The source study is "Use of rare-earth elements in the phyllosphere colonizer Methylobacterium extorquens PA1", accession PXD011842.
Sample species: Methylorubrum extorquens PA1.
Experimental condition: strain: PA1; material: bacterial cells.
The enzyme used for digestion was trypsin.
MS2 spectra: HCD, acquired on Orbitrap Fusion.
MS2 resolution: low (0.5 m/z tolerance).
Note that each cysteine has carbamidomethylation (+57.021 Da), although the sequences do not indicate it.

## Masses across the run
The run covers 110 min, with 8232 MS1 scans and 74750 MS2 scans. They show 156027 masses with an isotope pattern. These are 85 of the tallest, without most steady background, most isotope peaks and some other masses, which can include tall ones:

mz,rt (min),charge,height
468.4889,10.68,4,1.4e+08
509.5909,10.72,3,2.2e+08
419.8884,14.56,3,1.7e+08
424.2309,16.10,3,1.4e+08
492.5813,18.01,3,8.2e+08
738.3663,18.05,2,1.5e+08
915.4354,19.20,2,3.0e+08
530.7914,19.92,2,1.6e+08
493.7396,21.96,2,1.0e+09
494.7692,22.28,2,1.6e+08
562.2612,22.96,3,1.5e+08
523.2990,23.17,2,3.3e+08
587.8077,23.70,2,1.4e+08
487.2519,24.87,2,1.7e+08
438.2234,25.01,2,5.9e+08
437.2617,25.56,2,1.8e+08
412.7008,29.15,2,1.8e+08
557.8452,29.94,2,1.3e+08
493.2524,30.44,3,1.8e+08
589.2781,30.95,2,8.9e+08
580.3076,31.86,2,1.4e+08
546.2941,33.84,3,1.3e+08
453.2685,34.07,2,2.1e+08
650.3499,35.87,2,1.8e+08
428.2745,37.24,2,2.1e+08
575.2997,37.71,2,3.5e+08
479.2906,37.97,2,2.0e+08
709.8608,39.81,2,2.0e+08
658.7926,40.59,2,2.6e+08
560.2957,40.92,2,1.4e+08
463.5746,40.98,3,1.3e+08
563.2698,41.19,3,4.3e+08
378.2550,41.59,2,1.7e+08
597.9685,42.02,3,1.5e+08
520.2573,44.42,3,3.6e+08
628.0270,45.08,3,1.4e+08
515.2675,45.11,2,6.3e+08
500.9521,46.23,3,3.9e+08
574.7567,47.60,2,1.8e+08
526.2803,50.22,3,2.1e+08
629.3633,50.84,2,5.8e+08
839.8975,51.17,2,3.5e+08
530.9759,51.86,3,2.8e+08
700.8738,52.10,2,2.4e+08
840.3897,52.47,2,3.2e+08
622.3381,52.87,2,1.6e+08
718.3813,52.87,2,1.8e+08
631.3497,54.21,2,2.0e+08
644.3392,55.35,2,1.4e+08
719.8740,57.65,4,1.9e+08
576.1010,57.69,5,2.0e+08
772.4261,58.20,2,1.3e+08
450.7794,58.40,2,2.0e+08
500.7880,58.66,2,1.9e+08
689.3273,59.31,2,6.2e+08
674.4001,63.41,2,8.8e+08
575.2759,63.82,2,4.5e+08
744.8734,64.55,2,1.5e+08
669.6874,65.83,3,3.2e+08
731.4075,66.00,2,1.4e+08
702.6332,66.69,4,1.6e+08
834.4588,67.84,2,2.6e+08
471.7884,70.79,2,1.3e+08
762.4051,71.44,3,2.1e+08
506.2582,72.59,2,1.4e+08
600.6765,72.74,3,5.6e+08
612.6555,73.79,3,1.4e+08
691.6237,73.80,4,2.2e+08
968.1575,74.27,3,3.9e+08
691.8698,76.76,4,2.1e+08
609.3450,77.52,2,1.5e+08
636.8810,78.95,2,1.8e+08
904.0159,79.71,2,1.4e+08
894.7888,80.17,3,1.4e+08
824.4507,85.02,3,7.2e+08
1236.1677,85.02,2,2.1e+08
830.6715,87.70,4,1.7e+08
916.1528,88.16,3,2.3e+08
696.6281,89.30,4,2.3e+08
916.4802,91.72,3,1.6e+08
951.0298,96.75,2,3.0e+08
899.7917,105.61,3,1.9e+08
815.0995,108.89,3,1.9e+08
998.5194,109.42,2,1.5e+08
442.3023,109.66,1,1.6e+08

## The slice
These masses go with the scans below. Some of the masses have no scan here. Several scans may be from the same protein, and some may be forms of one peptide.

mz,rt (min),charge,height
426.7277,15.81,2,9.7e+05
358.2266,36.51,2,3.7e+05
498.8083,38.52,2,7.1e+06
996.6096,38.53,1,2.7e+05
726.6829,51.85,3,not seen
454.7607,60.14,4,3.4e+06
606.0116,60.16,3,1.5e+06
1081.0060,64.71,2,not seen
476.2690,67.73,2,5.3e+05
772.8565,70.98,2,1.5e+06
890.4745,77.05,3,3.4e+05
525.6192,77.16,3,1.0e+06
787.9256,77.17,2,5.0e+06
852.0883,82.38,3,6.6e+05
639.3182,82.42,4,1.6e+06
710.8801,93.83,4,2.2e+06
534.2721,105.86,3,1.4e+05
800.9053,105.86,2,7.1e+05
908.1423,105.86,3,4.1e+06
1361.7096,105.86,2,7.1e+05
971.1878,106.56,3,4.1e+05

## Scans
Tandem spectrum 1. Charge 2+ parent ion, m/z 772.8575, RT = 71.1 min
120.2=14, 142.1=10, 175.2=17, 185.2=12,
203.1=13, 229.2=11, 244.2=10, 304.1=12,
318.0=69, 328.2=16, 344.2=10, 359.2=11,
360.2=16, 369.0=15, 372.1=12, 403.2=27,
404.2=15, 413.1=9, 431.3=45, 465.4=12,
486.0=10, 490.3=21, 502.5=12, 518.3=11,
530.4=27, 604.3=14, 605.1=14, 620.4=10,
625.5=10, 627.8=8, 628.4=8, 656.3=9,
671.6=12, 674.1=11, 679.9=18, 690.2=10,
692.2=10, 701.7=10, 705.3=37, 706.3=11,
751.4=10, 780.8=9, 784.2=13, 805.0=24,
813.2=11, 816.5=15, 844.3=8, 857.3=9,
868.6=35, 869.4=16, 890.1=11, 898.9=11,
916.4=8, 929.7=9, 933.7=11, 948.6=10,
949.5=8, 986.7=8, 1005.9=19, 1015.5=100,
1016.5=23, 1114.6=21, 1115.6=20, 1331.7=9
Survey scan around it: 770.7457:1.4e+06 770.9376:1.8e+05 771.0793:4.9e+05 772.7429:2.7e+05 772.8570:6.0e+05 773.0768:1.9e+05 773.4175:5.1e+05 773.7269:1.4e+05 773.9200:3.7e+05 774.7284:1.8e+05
Peptide matches:
1. SDDLVFYTNPMSR (99%)
From: Glutathione S-transferase (BK022_04135, A0A1S1P8V9, Methylorubrum extorquens)
What each peak is: 175.2 (y1); 490.3 (y4); 604.3 (y5); 705.3 (y6); 868.6 (y7); 1015.5 (y8); 1114.6 (y9); 203.1 (b2); 318.0 (b3); 431.3 (b4); 530.4 (b5); 244.2 (y2-H2O); 185.2 (b2-H2O); 413.1 (b4-H2O); 403.2 (a4); 120.2 (imm F); 706.3 (y6 isotope); 1016.5 (y8 isotope)

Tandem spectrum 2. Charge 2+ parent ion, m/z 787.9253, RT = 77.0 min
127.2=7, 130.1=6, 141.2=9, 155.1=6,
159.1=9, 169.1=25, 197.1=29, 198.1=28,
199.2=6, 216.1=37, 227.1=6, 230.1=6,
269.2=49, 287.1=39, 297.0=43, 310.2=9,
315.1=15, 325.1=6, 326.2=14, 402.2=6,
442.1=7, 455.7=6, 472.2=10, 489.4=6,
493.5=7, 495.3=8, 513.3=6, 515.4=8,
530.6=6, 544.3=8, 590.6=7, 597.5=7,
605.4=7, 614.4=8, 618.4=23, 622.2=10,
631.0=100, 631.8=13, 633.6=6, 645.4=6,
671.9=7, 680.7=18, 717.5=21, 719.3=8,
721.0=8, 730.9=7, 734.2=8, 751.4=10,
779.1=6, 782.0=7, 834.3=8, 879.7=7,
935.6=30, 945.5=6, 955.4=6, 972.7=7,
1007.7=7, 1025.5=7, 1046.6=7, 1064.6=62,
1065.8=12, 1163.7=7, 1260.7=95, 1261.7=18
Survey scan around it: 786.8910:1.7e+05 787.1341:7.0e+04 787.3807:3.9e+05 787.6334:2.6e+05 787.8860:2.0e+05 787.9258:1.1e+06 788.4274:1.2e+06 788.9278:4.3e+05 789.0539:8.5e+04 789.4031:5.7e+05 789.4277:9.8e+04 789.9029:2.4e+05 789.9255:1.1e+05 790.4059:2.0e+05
Peptide matches:
1. AGSVPVEFAVESLAAK (99%)
From: Copper chaperone PCu(A)C (BK022_06580, A0A1S1P7X9, Methylorubrum extorquens)
What each peak is: 402.2 (y4); 489.4 (y5); 618.4 (y6); 717.5 (y7); 935.6 (y9); 1064.6 (y10); 1163.7 (y11); 1260.7 (y12); 631.0 (y12^2+); 680.7 (y13^2+); 216.1 (b3); 315.1 (b4); 130.1 (y1-NH3); 1046.6 (y10-H2O); 297.0 (b4-H2O); 287.1 (a4); 779.1 (precursor-H2O^2+); 1065.8 (y10 isotope); 1261.7 (y12 isotope)

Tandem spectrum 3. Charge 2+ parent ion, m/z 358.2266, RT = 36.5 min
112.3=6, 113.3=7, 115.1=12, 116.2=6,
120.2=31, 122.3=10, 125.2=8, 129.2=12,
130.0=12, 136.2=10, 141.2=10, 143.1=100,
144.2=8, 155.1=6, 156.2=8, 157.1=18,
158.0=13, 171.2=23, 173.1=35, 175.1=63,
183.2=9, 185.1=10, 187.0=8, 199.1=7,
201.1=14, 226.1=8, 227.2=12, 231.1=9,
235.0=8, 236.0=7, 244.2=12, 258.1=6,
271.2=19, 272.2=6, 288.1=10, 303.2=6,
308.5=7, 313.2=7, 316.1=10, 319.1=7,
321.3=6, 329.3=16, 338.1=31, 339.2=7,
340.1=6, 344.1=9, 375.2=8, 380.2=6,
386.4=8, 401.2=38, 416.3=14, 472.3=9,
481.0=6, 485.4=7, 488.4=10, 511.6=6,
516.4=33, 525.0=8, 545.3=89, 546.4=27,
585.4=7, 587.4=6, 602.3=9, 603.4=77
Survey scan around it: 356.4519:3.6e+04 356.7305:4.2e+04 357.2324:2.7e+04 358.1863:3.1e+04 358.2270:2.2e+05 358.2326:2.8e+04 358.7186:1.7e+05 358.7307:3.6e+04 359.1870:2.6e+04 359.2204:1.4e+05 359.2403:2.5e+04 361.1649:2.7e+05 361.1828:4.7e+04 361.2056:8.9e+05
Peptide matches:
1. AVGLSLR (80%)
From: ABC transporter ATPase component, putative bacteriocin/pheromone secretion protein (TK0001_1395, A0A2N9AKV5, Methylorubrum extorquens), if the peptide is right
What each peak is: 175.1 (y1); 288.1 (y2); 375.2 (y3); 488.4 (y4); 545.3 (y5); 171.2 (b2); 157.1 (y1-H2O); 271.2 (y2-NH3); 143.1 (a2); 546.4 (y5 isotope)

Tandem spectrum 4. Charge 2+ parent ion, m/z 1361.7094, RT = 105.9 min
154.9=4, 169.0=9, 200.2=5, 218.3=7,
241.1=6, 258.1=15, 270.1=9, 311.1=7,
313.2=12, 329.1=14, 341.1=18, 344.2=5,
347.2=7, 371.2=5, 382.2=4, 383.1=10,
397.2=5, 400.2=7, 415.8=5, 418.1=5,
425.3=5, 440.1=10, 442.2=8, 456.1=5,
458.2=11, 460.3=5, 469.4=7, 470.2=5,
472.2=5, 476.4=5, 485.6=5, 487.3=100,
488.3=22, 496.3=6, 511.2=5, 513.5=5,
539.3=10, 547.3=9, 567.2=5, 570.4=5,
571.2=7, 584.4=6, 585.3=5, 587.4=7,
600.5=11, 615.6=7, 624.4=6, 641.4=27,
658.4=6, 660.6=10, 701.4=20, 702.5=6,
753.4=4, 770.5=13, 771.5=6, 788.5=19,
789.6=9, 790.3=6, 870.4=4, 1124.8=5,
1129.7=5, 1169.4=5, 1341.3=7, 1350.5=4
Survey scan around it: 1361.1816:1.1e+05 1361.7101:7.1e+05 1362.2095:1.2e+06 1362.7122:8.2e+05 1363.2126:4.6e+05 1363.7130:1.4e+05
Peptide matches:
1. AIQEAAGFPVPVEVAWDQITLPGDAK (90%)
From: Uncharacterized protein (TK0001_4725, A0A2N9AVP1, Methylorubrum extorquens)
What each peak is: 218.3 (y2); 487.3 (y5); 600.5 (y6); 701.4 (y7); 313.2 (b3); 442.2 (b4); 584.4 (b6); 641.4 (b7); 788.5 (b8); 200.2 (y2-H2O); 469.4 (y5-H2O); 425.3 (b4-NH3); 496.3 (b5-NH3); 567.2 (b6-NH3); 624.4 (b7-NH3); 770.5 (b8-H2O); 488.3 (y5 isotope); 702.5 (y7 isotope); 771.5 (b8-H2O isotope); 789.6 (b8 isotope)

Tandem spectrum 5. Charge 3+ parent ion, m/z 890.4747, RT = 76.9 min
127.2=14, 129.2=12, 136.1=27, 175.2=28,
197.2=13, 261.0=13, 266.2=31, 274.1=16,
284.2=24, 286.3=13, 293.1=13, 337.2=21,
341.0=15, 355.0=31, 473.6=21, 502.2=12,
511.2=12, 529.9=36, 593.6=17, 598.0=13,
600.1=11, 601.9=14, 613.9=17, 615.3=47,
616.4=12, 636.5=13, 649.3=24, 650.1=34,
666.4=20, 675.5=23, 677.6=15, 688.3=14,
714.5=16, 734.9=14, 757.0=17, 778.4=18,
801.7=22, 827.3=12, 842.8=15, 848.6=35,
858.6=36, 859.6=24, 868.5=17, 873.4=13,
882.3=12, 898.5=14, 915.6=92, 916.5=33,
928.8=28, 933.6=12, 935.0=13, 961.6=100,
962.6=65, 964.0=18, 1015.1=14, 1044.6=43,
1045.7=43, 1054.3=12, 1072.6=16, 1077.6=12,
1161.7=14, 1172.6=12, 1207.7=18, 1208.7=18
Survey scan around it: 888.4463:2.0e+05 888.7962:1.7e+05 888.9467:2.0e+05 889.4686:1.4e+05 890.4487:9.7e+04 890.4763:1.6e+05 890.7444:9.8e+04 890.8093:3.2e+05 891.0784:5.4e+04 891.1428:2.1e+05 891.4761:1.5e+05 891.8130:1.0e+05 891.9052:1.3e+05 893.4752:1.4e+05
Peptide matches:
1. IVAEHGVAAIPVSAFYEGGSVNNLVR (99%)
From: 8-amino-7-oxononanoate synthase (BK022_21670, A0A1S1P097, Methylorubrum extorquens)
What each peak is: 175.2 (y1); 274.1 (y2); 615.3 (y5); 714.5 (y6); 801.7 (y7); 858.6 (y8); 915.6 (y9); 1044.6 (y10); 1207.7 (y11); 757.0 (y14^2+); 284.2 (b3); 848.6 (b9); 961.6 (b10); 529.9 (b11^2+); 935.0 (b19^2+); 898.5 (y9-NH3); 266.2 (b3-H2O); 613.9 (b13-H2O^2+); 933.6 (a10); 136.1 (imm Y); 616.4 (y5 isotope); 859.6 (y8 isotope); 916.5 (y9 isotope); 962.6 (b10 isotope)

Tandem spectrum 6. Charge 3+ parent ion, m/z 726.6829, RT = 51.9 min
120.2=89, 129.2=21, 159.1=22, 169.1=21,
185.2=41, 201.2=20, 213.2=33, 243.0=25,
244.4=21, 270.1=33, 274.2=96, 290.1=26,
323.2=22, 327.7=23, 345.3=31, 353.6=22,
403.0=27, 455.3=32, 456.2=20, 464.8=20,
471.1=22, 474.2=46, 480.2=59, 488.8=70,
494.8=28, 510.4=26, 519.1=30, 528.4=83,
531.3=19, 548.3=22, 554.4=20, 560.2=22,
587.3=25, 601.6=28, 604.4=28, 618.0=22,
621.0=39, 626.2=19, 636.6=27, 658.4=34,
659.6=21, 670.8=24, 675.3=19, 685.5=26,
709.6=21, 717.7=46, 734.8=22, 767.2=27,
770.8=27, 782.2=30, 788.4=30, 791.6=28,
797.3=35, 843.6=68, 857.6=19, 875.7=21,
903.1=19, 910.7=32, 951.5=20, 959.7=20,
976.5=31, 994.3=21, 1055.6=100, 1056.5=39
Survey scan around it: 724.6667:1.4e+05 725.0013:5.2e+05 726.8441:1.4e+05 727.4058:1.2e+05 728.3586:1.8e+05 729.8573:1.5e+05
Peptide matches:
1. QHGAINLGQGFPDGQGPDDVR (99%)
From: 8-amino-7-oxononanoate synthase (BK022_21670, A0A1S1P097, Methylorubrum extorquens)
What each peak is: 274.2 (y2); 658.4 (y6); 843.6 (y8); 1055.6 (y10); 528.4 (y10^2+); 323.2 (b3); 791.6 (b8); 976.5 (b10); 488.8 (b10^2+); 604.4 (b6-NH3); 120.2 (imm F); 1056.5 (y10 isotope)

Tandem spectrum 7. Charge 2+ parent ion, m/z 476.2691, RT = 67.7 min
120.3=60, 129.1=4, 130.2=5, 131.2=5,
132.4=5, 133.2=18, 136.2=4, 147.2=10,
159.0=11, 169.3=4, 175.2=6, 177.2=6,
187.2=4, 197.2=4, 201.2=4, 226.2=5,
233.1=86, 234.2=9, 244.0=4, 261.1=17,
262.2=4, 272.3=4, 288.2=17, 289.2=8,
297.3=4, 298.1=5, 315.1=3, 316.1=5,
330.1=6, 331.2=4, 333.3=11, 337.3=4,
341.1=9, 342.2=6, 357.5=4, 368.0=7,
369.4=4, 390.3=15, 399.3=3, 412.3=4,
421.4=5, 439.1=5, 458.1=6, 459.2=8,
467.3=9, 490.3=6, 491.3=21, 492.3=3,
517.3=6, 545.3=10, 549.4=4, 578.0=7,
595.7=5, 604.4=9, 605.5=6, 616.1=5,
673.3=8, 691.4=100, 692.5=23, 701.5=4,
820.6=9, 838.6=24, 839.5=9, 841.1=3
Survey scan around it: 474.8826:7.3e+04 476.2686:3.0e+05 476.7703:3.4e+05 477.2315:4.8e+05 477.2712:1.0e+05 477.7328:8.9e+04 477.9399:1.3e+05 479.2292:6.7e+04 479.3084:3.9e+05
Peptide matches:
1. IFSLTGWK (99%)
From: 8-amino-7-oxononanoate synthase (BK022_21670, A0A1S1P097, Methylorubrum extorquens)
What each peak is: 147.2 (y1); 333.3 (y2); 390.3 (y3); 491.3 (y4); 604.4 (y5); 691.4 (y6); 838.6 (y7); 261.1 (b2); 129.1 (y1-H2O); 130.2 (y1-NH3); 673.3 (y6-H2O); 820.6 (y7-H2O); 233.1 (a2); 467.3 (precursor-H2O^2+); 120.3 (imm F); 159.0 (imm W); 492.3 (y4 isotope); 692.5 (y6 isotope); 839.5 (y7 isotope)

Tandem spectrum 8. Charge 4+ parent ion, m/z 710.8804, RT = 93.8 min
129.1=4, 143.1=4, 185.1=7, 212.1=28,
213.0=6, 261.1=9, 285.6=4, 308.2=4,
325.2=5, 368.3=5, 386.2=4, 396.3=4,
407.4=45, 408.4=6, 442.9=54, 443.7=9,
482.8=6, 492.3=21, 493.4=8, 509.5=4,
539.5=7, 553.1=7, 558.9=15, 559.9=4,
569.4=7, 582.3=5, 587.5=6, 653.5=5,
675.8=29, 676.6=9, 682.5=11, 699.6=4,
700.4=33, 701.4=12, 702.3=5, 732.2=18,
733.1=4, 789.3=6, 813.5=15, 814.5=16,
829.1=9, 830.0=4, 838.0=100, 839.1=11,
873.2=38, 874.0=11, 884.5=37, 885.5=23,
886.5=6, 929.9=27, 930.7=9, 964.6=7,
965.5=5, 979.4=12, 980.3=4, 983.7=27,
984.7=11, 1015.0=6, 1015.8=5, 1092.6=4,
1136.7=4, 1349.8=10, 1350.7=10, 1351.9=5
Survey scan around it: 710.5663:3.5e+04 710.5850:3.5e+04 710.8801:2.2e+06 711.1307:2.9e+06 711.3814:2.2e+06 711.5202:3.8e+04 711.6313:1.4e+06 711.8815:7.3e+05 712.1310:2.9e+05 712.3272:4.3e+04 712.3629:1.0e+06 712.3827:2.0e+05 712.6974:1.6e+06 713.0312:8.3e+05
Peptide matches:
1. ADRPELMPLDEHLAALLNPALNRNR picked at isotope +1 (35%)
What each peak is: 569.4 (b5); 682.5 (b6); 813.5 (b7); 407.4 (b7^2+); 325.2 (b3-H2O)

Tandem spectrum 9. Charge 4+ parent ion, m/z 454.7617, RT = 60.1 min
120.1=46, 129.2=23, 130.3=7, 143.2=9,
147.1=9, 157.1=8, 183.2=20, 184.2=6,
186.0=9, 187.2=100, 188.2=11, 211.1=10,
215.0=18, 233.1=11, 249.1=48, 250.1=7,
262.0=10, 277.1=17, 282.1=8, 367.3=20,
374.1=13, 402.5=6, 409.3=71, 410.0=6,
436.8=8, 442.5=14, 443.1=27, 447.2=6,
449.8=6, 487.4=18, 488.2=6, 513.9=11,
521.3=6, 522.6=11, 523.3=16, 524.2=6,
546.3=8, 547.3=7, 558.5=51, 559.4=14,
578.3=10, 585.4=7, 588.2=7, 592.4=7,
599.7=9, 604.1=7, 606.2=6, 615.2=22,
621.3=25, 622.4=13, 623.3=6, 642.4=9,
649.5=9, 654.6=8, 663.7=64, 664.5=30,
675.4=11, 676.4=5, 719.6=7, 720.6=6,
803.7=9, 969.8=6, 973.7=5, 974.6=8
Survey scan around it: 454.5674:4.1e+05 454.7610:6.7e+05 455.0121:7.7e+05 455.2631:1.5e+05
Peptide matches:
1. TIFEPIAAGLKEVGKDK (99%)
From: Uncharacterized protein (TK0001_4725, A0A2N9AVP1, Methylorubrum extorquens)
What each peak is: 147.1 (y1); 262.0 (y2); 447.2 (y4); 546.3 (y5); 675.4 (y6); 803.7 (y7); 402.5 (y7^2+); 973.7 (y9); 487.4 (y9^2+); 523.3 (y10^2+); 558.5 (y11^2+); 615.2 (y12^2+); 663.7 (y13^2+); 215.0 (b2); 588.2 (b5); 449.8 (y8-H2O^2+); 513.9 (y10-H2O^2+); 654.6 (y13-H2O^2+); 187.2 (a2); 120.1 (imm F); 676.4 (y6 isotope)

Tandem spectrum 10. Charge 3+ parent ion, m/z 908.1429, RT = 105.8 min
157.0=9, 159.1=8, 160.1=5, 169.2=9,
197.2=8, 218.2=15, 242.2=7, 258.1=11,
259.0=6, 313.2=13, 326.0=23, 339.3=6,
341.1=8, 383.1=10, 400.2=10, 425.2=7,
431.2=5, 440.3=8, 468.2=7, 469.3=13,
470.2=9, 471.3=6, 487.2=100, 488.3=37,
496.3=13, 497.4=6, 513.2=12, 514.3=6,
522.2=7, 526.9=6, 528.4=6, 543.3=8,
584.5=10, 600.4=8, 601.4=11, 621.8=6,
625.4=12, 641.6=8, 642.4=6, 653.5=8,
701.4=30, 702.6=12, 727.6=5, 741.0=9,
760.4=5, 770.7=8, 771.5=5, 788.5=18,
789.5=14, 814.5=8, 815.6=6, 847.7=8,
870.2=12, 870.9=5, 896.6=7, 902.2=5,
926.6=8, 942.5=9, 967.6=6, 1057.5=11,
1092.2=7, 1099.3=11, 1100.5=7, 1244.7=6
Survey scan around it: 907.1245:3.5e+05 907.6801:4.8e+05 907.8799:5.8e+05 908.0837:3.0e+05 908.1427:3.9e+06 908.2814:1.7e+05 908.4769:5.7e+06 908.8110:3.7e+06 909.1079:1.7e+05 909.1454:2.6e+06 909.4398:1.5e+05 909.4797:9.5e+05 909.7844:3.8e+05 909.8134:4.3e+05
Same neutral mass as scan 4, at another charge and at about the same time. The peaks in common include that scan's b3, b8, y2, y5, y6 and y7.
Peptide matches:
1. AIQEAAGFPVPVEVAWDQITLPGDAK (99%)
From: Uncharacterized protein (TK0001_4725, A0A2N9AVP1, Methylorubrum extorquens)
What each peak is: 218.2 (y2); 487.2 (y5); 600.4 (y6); 701.4 (y7); 814.5 (y8); 942.5 (y9); 1057.5 (y10); 870.2 (y16^2+); 313.2 (b3); 513.2 (b5); 788.5 (b8); 469.3 (y5-H2O); 425.2 (b4-NH3); 496.3 (b5-NH3); 771.5 (b8-NH3); 760.4 (a8); 157.0 (a2 or b3^2+); 902.2 (precursor-H2O^3+); 159.1 (imm W); 488.3 (y5 isotope); 497.4 (b5-NH3 isotope)

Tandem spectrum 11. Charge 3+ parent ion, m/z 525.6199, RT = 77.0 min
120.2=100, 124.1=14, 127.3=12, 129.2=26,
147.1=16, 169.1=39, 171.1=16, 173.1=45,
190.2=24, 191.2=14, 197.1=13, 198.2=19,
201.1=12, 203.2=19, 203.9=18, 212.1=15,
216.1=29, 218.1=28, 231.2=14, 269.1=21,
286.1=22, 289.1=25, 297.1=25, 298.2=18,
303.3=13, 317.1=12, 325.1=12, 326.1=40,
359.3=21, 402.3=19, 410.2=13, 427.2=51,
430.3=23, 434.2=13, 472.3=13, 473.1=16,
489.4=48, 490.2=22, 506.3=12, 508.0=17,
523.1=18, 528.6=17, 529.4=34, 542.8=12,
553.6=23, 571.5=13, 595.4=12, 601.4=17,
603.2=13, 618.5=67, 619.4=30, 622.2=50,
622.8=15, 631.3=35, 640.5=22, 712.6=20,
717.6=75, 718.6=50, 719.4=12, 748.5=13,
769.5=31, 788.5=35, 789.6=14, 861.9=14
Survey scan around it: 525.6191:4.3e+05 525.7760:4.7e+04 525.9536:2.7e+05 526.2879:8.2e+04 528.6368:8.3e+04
Same neutral mass as scan 2, at another charge and at about the same time. Shared peaks include scan 2's b3, y4, y5, y6, y7 and y12^2+.
Peptide matches:
1. AGSVPVEFAVESLAAK (99%)
From: Copper chaperone PCu(A)C (BK022_06580, A0A1S1P7X9, Methylorubrum extorquens)
What each peak is: 147.1 (y1); 218.1 (y2); 289.1 (y3); 402.3 (y4); 489.4 (y5); 618.5 (y6); 717.6 (y7); 788.5 (y8); 631.3 (y12^2+); 216.1 (b3); 640.5 (b7); 472.3 (y5-NH3); 601.4 (y6-NH3); 198.2 (b3-H2O); 129.2 (b2 or y1-H2O); 120.2 (imm F); 619.4 (y6 isotope); 789.6 (y8 isotope)

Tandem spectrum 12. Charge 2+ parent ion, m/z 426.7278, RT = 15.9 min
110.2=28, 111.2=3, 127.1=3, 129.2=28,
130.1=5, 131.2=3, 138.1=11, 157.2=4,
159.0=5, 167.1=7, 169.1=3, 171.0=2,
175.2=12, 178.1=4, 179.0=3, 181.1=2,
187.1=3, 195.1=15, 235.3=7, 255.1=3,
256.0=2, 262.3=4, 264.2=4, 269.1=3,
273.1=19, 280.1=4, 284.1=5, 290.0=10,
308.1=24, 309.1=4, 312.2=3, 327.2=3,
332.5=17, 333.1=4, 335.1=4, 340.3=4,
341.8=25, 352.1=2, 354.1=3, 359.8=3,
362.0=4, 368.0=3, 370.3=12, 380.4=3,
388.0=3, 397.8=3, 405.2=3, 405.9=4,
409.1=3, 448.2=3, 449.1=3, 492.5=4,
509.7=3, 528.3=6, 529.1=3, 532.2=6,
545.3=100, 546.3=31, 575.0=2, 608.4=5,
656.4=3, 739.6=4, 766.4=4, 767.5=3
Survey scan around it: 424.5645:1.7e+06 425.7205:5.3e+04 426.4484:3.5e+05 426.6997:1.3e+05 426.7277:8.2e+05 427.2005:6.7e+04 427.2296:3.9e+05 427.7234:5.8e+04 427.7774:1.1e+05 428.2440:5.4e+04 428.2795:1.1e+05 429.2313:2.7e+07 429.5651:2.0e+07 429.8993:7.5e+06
Peptide matches:
1. IGHPWSR (99%)
From: Copper chaperone PCu(A)C (BK022_06580, A0A1S1P7X9, Methylorubrum extorquens)
What each peak is: 175.2 (y1); 262.3 (y2); 448.2 (y3); 545.3 (y4); 273.1 (y4^2+); 341.8 (y5^2+); 370.3 (y6^2+); 171.0 (b2); 308.1 (b3); 405.2 (b4); 528.3 (y4-NH3); 290.0 (b3-H2O); 110.2 (imm H); 159.0 (imm W); 529.1 (y4-NH3 isotope); 546.3 (y4 isotope)

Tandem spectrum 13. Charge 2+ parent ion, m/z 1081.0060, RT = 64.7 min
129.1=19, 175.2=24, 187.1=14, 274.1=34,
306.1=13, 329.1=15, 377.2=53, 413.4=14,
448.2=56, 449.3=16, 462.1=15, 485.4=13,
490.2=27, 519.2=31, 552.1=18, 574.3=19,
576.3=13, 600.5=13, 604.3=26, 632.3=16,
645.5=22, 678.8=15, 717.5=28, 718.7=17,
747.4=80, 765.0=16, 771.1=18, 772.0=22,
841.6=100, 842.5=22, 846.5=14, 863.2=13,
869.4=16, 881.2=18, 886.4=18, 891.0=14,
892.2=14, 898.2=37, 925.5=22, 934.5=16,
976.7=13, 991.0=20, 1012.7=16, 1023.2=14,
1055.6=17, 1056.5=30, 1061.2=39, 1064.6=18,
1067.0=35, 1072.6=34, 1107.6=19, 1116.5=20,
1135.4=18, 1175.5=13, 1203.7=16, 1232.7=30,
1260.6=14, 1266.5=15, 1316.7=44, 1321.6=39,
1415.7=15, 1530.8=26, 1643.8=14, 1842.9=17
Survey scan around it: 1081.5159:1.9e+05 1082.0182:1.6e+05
Against scan 6, this peptide measures about 17.03 Da lighter. Shared peaks include that scan's y2 and y10. Shifted by that mass: scan 6's b3 to 306.1.
Peptide matches:
1. [Gln->pyro-Glu]-QHGAINLGQGFPDGQGPDDVR (98%)
From: 8-amino-7-oxononanoate synthase (BK022_21670, A0A1S1P097, Methylorubrum extorquens)
What each peak is: 175.2 (y1); 274.1 (y2); 1055.6 (y10); 306.1 (b3); 377.2 (b4); 490.2 (b5); 604.3 (b6); 1203.7 (b12); 519.2 (y10-H2O^2+); 576.3 (a6)

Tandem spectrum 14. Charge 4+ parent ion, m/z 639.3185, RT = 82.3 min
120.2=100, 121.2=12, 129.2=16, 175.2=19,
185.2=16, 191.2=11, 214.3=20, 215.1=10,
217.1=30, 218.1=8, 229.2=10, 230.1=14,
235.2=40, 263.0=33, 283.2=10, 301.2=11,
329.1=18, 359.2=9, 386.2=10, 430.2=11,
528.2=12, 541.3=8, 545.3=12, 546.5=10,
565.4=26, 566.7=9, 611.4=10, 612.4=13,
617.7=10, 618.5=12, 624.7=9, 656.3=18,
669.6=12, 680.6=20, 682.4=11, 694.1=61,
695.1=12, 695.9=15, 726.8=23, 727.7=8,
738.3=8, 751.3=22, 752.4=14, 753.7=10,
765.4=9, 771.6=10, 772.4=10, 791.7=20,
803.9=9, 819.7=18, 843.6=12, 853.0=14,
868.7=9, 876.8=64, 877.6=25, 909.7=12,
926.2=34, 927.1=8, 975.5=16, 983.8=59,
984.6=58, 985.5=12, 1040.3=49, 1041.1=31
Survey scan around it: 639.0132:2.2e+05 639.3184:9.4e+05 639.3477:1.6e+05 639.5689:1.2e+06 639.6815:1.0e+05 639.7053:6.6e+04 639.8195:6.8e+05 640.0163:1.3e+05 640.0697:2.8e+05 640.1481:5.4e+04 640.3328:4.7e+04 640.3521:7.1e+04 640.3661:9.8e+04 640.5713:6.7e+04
Peptide matches:
1. FDGGVLDVNWRPFSNVADFKDR (99%)
From: Uncharacterized protein (TK0001_4725, A0A2N9AVP1, Methylorubrum extorquens)
What each peak is: 175.2 (y1); 565.4 (y4); 283.2 (y4^2+); 751.3 (y6); 819.7 (y13^2+); 876.8 (y14^2+); 926.2 (y15^2+); 983.8 (y16^2+); 656.3 (y16^3+); 1040.3 (y17^2+); 694.1 (y17^3+); 263.0 (b2); 853.0 (b15^2+); 541.3 (y13-NH3^3+); 359.2 (b4-H2O); 235.2 (a2); 726.8 (y12^2+ or y18^3+); 120.2 (imm F)

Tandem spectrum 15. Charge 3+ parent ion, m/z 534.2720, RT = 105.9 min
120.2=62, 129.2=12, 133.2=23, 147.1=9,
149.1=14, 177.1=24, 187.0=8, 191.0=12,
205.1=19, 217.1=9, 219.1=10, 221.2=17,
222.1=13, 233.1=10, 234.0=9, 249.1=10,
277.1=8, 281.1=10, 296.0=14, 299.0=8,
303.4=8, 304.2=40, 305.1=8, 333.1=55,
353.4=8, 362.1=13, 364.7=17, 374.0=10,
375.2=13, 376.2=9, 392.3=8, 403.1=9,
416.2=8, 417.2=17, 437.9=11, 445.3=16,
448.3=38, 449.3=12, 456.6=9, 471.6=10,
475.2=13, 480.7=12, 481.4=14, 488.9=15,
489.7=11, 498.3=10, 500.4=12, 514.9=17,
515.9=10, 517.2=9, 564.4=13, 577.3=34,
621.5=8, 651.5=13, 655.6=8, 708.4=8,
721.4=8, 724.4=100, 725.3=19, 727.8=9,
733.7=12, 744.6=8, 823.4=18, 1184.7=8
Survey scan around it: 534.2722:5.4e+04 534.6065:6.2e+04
Peptide matches:
1. GFVLFDVVFEDGTR (99%)
From: Uncharacterized protein (BK022_07870, A0A1S1P7I6, Methylorubrum extorquens)
What each peak is: 333.1 (y3); 448.3 (y4); 577.3 (y5); 724.4 (y6); 823.4 (y7); 1184.7 (y10); 205.1 (b2); 304.2 (b3); 417.2 (b4); 564.4 (b5); 177.1 (a2); 120.2 (imm F); 449.3 (y4 isotope); 725.3 (y6 isotope)

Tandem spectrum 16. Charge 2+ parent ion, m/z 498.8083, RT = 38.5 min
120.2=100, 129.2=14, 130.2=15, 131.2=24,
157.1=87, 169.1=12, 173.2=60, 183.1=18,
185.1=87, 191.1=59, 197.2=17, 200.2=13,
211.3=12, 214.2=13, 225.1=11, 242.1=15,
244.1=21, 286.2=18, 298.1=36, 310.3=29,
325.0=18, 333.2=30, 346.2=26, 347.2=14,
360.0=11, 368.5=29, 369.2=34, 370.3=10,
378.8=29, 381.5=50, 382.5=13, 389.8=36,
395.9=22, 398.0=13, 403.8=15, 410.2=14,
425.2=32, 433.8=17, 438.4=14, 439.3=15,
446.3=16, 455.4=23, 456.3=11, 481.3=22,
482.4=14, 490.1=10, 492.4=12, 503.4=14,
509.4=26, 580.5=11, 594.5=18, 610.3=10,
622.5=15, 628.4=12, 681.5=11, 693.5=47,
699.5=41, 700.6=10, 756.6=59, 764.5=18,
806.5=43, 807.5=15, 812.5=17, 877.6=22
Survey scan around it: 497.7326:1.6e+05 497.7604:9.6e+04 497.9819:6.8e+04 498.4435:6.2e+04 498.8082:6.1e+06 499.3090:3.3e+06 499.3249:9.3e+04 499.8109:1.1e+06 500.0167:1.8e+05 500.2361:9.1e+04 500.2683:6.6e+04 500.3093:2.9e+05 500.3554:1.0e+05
Peptide matches:
1. SPIAKPVIAT (99%)
From: Uncharacterized protein (BK022_07870, A0A1S1P7I6, Methylorubrum extorquens)
What each peak is: 120.2 (y1); 191.1 (y2); 628.4 (y6); 699.5 (y7); 812.5 (y8); 455.4 (y9^2+); 185.1 (b2); 298.1 (b3); 369.2 (b4); 594.5 (b6); 693.5 (b7); 806.5 (b8); 877.6 (b9); 286.2 (y3-H2O); 681.5 (y7-H2O); 157.1 (a2); 490.1 (precursor-H2O^2+); 370.3 (b4 isotope); 700.6 (y7 isotope); 807.5 (b8 isotope)

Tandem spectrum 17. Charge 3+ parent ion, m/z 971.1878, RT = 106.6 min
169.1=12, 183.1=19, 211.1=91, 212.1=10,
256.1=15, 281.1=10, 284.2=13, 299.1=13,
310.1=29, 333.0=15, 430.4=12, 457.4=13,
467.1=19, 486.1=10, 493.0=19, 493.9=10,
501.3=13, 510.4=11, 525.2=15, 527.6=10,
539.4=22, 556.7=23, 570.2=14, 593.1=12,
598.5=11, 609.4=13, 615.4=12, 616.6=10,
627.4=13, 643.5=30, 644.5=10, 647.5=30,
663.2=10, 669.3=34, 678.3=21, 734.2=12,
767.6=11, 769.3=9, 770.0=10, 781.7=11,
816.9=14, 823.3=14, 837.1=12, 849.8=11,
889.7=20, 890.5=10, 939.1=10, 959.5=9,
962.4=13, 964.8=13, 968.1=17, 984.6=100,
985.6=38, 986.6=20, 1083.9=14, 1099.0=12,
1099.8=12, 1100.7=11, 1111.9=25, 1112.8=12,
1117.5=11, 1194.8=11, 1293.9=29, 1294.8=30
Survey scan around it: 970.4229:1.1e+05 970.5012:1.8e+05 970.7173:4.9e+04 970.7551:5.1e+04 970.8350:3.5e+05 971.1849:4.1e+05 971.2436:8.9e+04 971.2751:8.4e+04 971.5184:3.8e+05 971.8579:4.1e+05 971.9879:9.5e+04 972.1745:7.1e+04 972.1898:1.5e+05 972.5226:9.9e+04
Peptide matches:
1. RPEILFLDEATSALDEPTEAVIAAALR (35%)
From: ABC transporter ATPase component, putative bacteriocin/pheromone secretion protein (TK0001_1395, A0A2N9AKV5, Methylorubrum extorquens), if the peptide is right
What each peak is: 430.4 (y4); 501.3 (y5); 457.4 (y9^2+); 1111.9 (y11); 678.3 (y13^2+); 964.8 (y19^2+); 609.4 (b5); 984.6 (b8); 493.0 (b8^2+); 593.1 (b10^2+); 643.5 (b11^2+); 767.6 (y8-NH3); 669.3 (y13-H2O^2+); 985.6 (b8 isotope); 1112.8 (y11 isotope)

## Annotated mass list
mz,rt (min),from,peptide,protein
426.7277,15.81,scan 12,IGHPWSR,Copper chaperone PCu(A)C (A0A1S1P7X9)
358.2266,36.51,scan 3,AVGLSLR (uncertain),"ABC transporter ATPase component, putative bacteriocin/pheromone secretion protein (A0A2N9AKV5), if the peptide is right"
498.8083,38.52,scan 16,SPIAKPVIAT,Uncharacterized protein (A0A1S1P7I6)
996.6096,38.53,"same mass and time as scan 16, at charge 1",SPIAKPVIAT,Uncharacterized protein (A0A1S1P7I6)
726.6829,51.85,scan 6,QHGAINLGQGFPDGQGPDDVR,8-amino-7-oxononanoate synthase (A0A1S1P097)
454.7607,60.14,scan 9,TIFEPIAAGLKEVGKDK,Uncharacterized protein (A0A2N9AVP1)
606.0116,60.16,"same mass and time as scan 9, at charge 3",TIFEPIAAGLKEVGKDK,Uncharacterized protein (A0A2N9AVP1)
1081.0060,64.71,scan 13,[Gln->pyro-Glu]-QHGAINLGQGFPDGQGPDDVR,8-amino-7-oxononanoate synthase (A0A1S1P097)
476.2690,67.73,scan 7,IFSLTGWK,8-amino-7-oxononanoate synthase (A0A1S1P097)
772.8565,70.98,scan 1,SDDLVFYTNPMSR,Glutathione S-transferase (A0A1S1P8V9)
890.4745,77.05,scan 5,IVAEHGVAAIPVSAFYEGGSVNNLVR,8-amino-7-oxononanoate synthase (A0A1S1P097)
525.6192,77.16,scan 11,AGSVPVEFAVESLAAK,Copper chaperone PCu(A)C (A0A1S1P7X9)
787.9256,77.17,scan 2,AGSVPVEFAVESLAAK,Copper chaperone PCu(A)C (A0A1S1P7X9)
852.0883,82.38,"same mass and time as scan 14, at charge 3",FDGGVLDVNWRPFSNVADFKDR,Uncharacterized protein (A0A2N9AVP1)
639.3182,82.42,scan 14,FDGGVLDVNWRPFSNVADFKDR,Uncharacterized protein (A0A2N9AVP1)
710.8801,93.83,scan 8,ADRPELMPLDEHLAALLNPALNRNR picked at isotope +1 (only a guess),-
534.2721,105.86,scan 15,GFVLFDVVFEDGTR,Uncharacterized protein (A0A1S1P7I6)
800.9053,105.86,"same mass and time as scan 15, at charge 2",GFVLFDVVFEDGTR,Uncharacterized protein (A0A1S1P7I6)
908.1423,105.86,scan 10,AIQEAAGFPVPVEVAWDQITLPGDAK,Uncharacterized protein (A0A2N9AVP1)
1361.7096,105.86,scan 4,AIQEAAGFPVPVEVAWDQITLPGDAK,Uncharacterized protein (A0A2N9AVP1)
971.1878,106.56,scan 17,RPEILFLDEATSALDEPTEAVIAAALR (only a guess),"ABC transporter ATPase component, putative bacteriocin/pheromone secretion protein (A0A2N9AKV5), if the peptide is right"

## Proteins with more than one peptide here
- Scans 2, 11 and 12: 2 peptides of Copper chaperone PCu(A)C (BK022_06580, A0A1S1P7X9, Methylorubrum extorquens). These scans cover residues 33-39 and 137-152 of its 174 residues.
- Scans 4, 9, 10 and 14: 3 peptides of Uncharacterized protein (TK0001_4725, A0A2N9AVP1, Methylorubrum extorquens). These scans cover residues 48-73, 84-100 and 133-154 of its 166 residues.
- Scans 5, 6, 7 and 13: 3 peptides of 8-amino-7-oxononanoate synthase (BK022_21670, A0A1S1P097, Methylorubrum extorquens). These scans cover residues 34-54, 242-249 and 345-370 of its 394 residues.
- Scans 15 and 16: 2 peptides of Uncharacterized protein (BK022_07870, A0A1S1P7I6, Methylorubrum extorquens). These scans cover residues 13-26 and 74-83 of its 83 residues.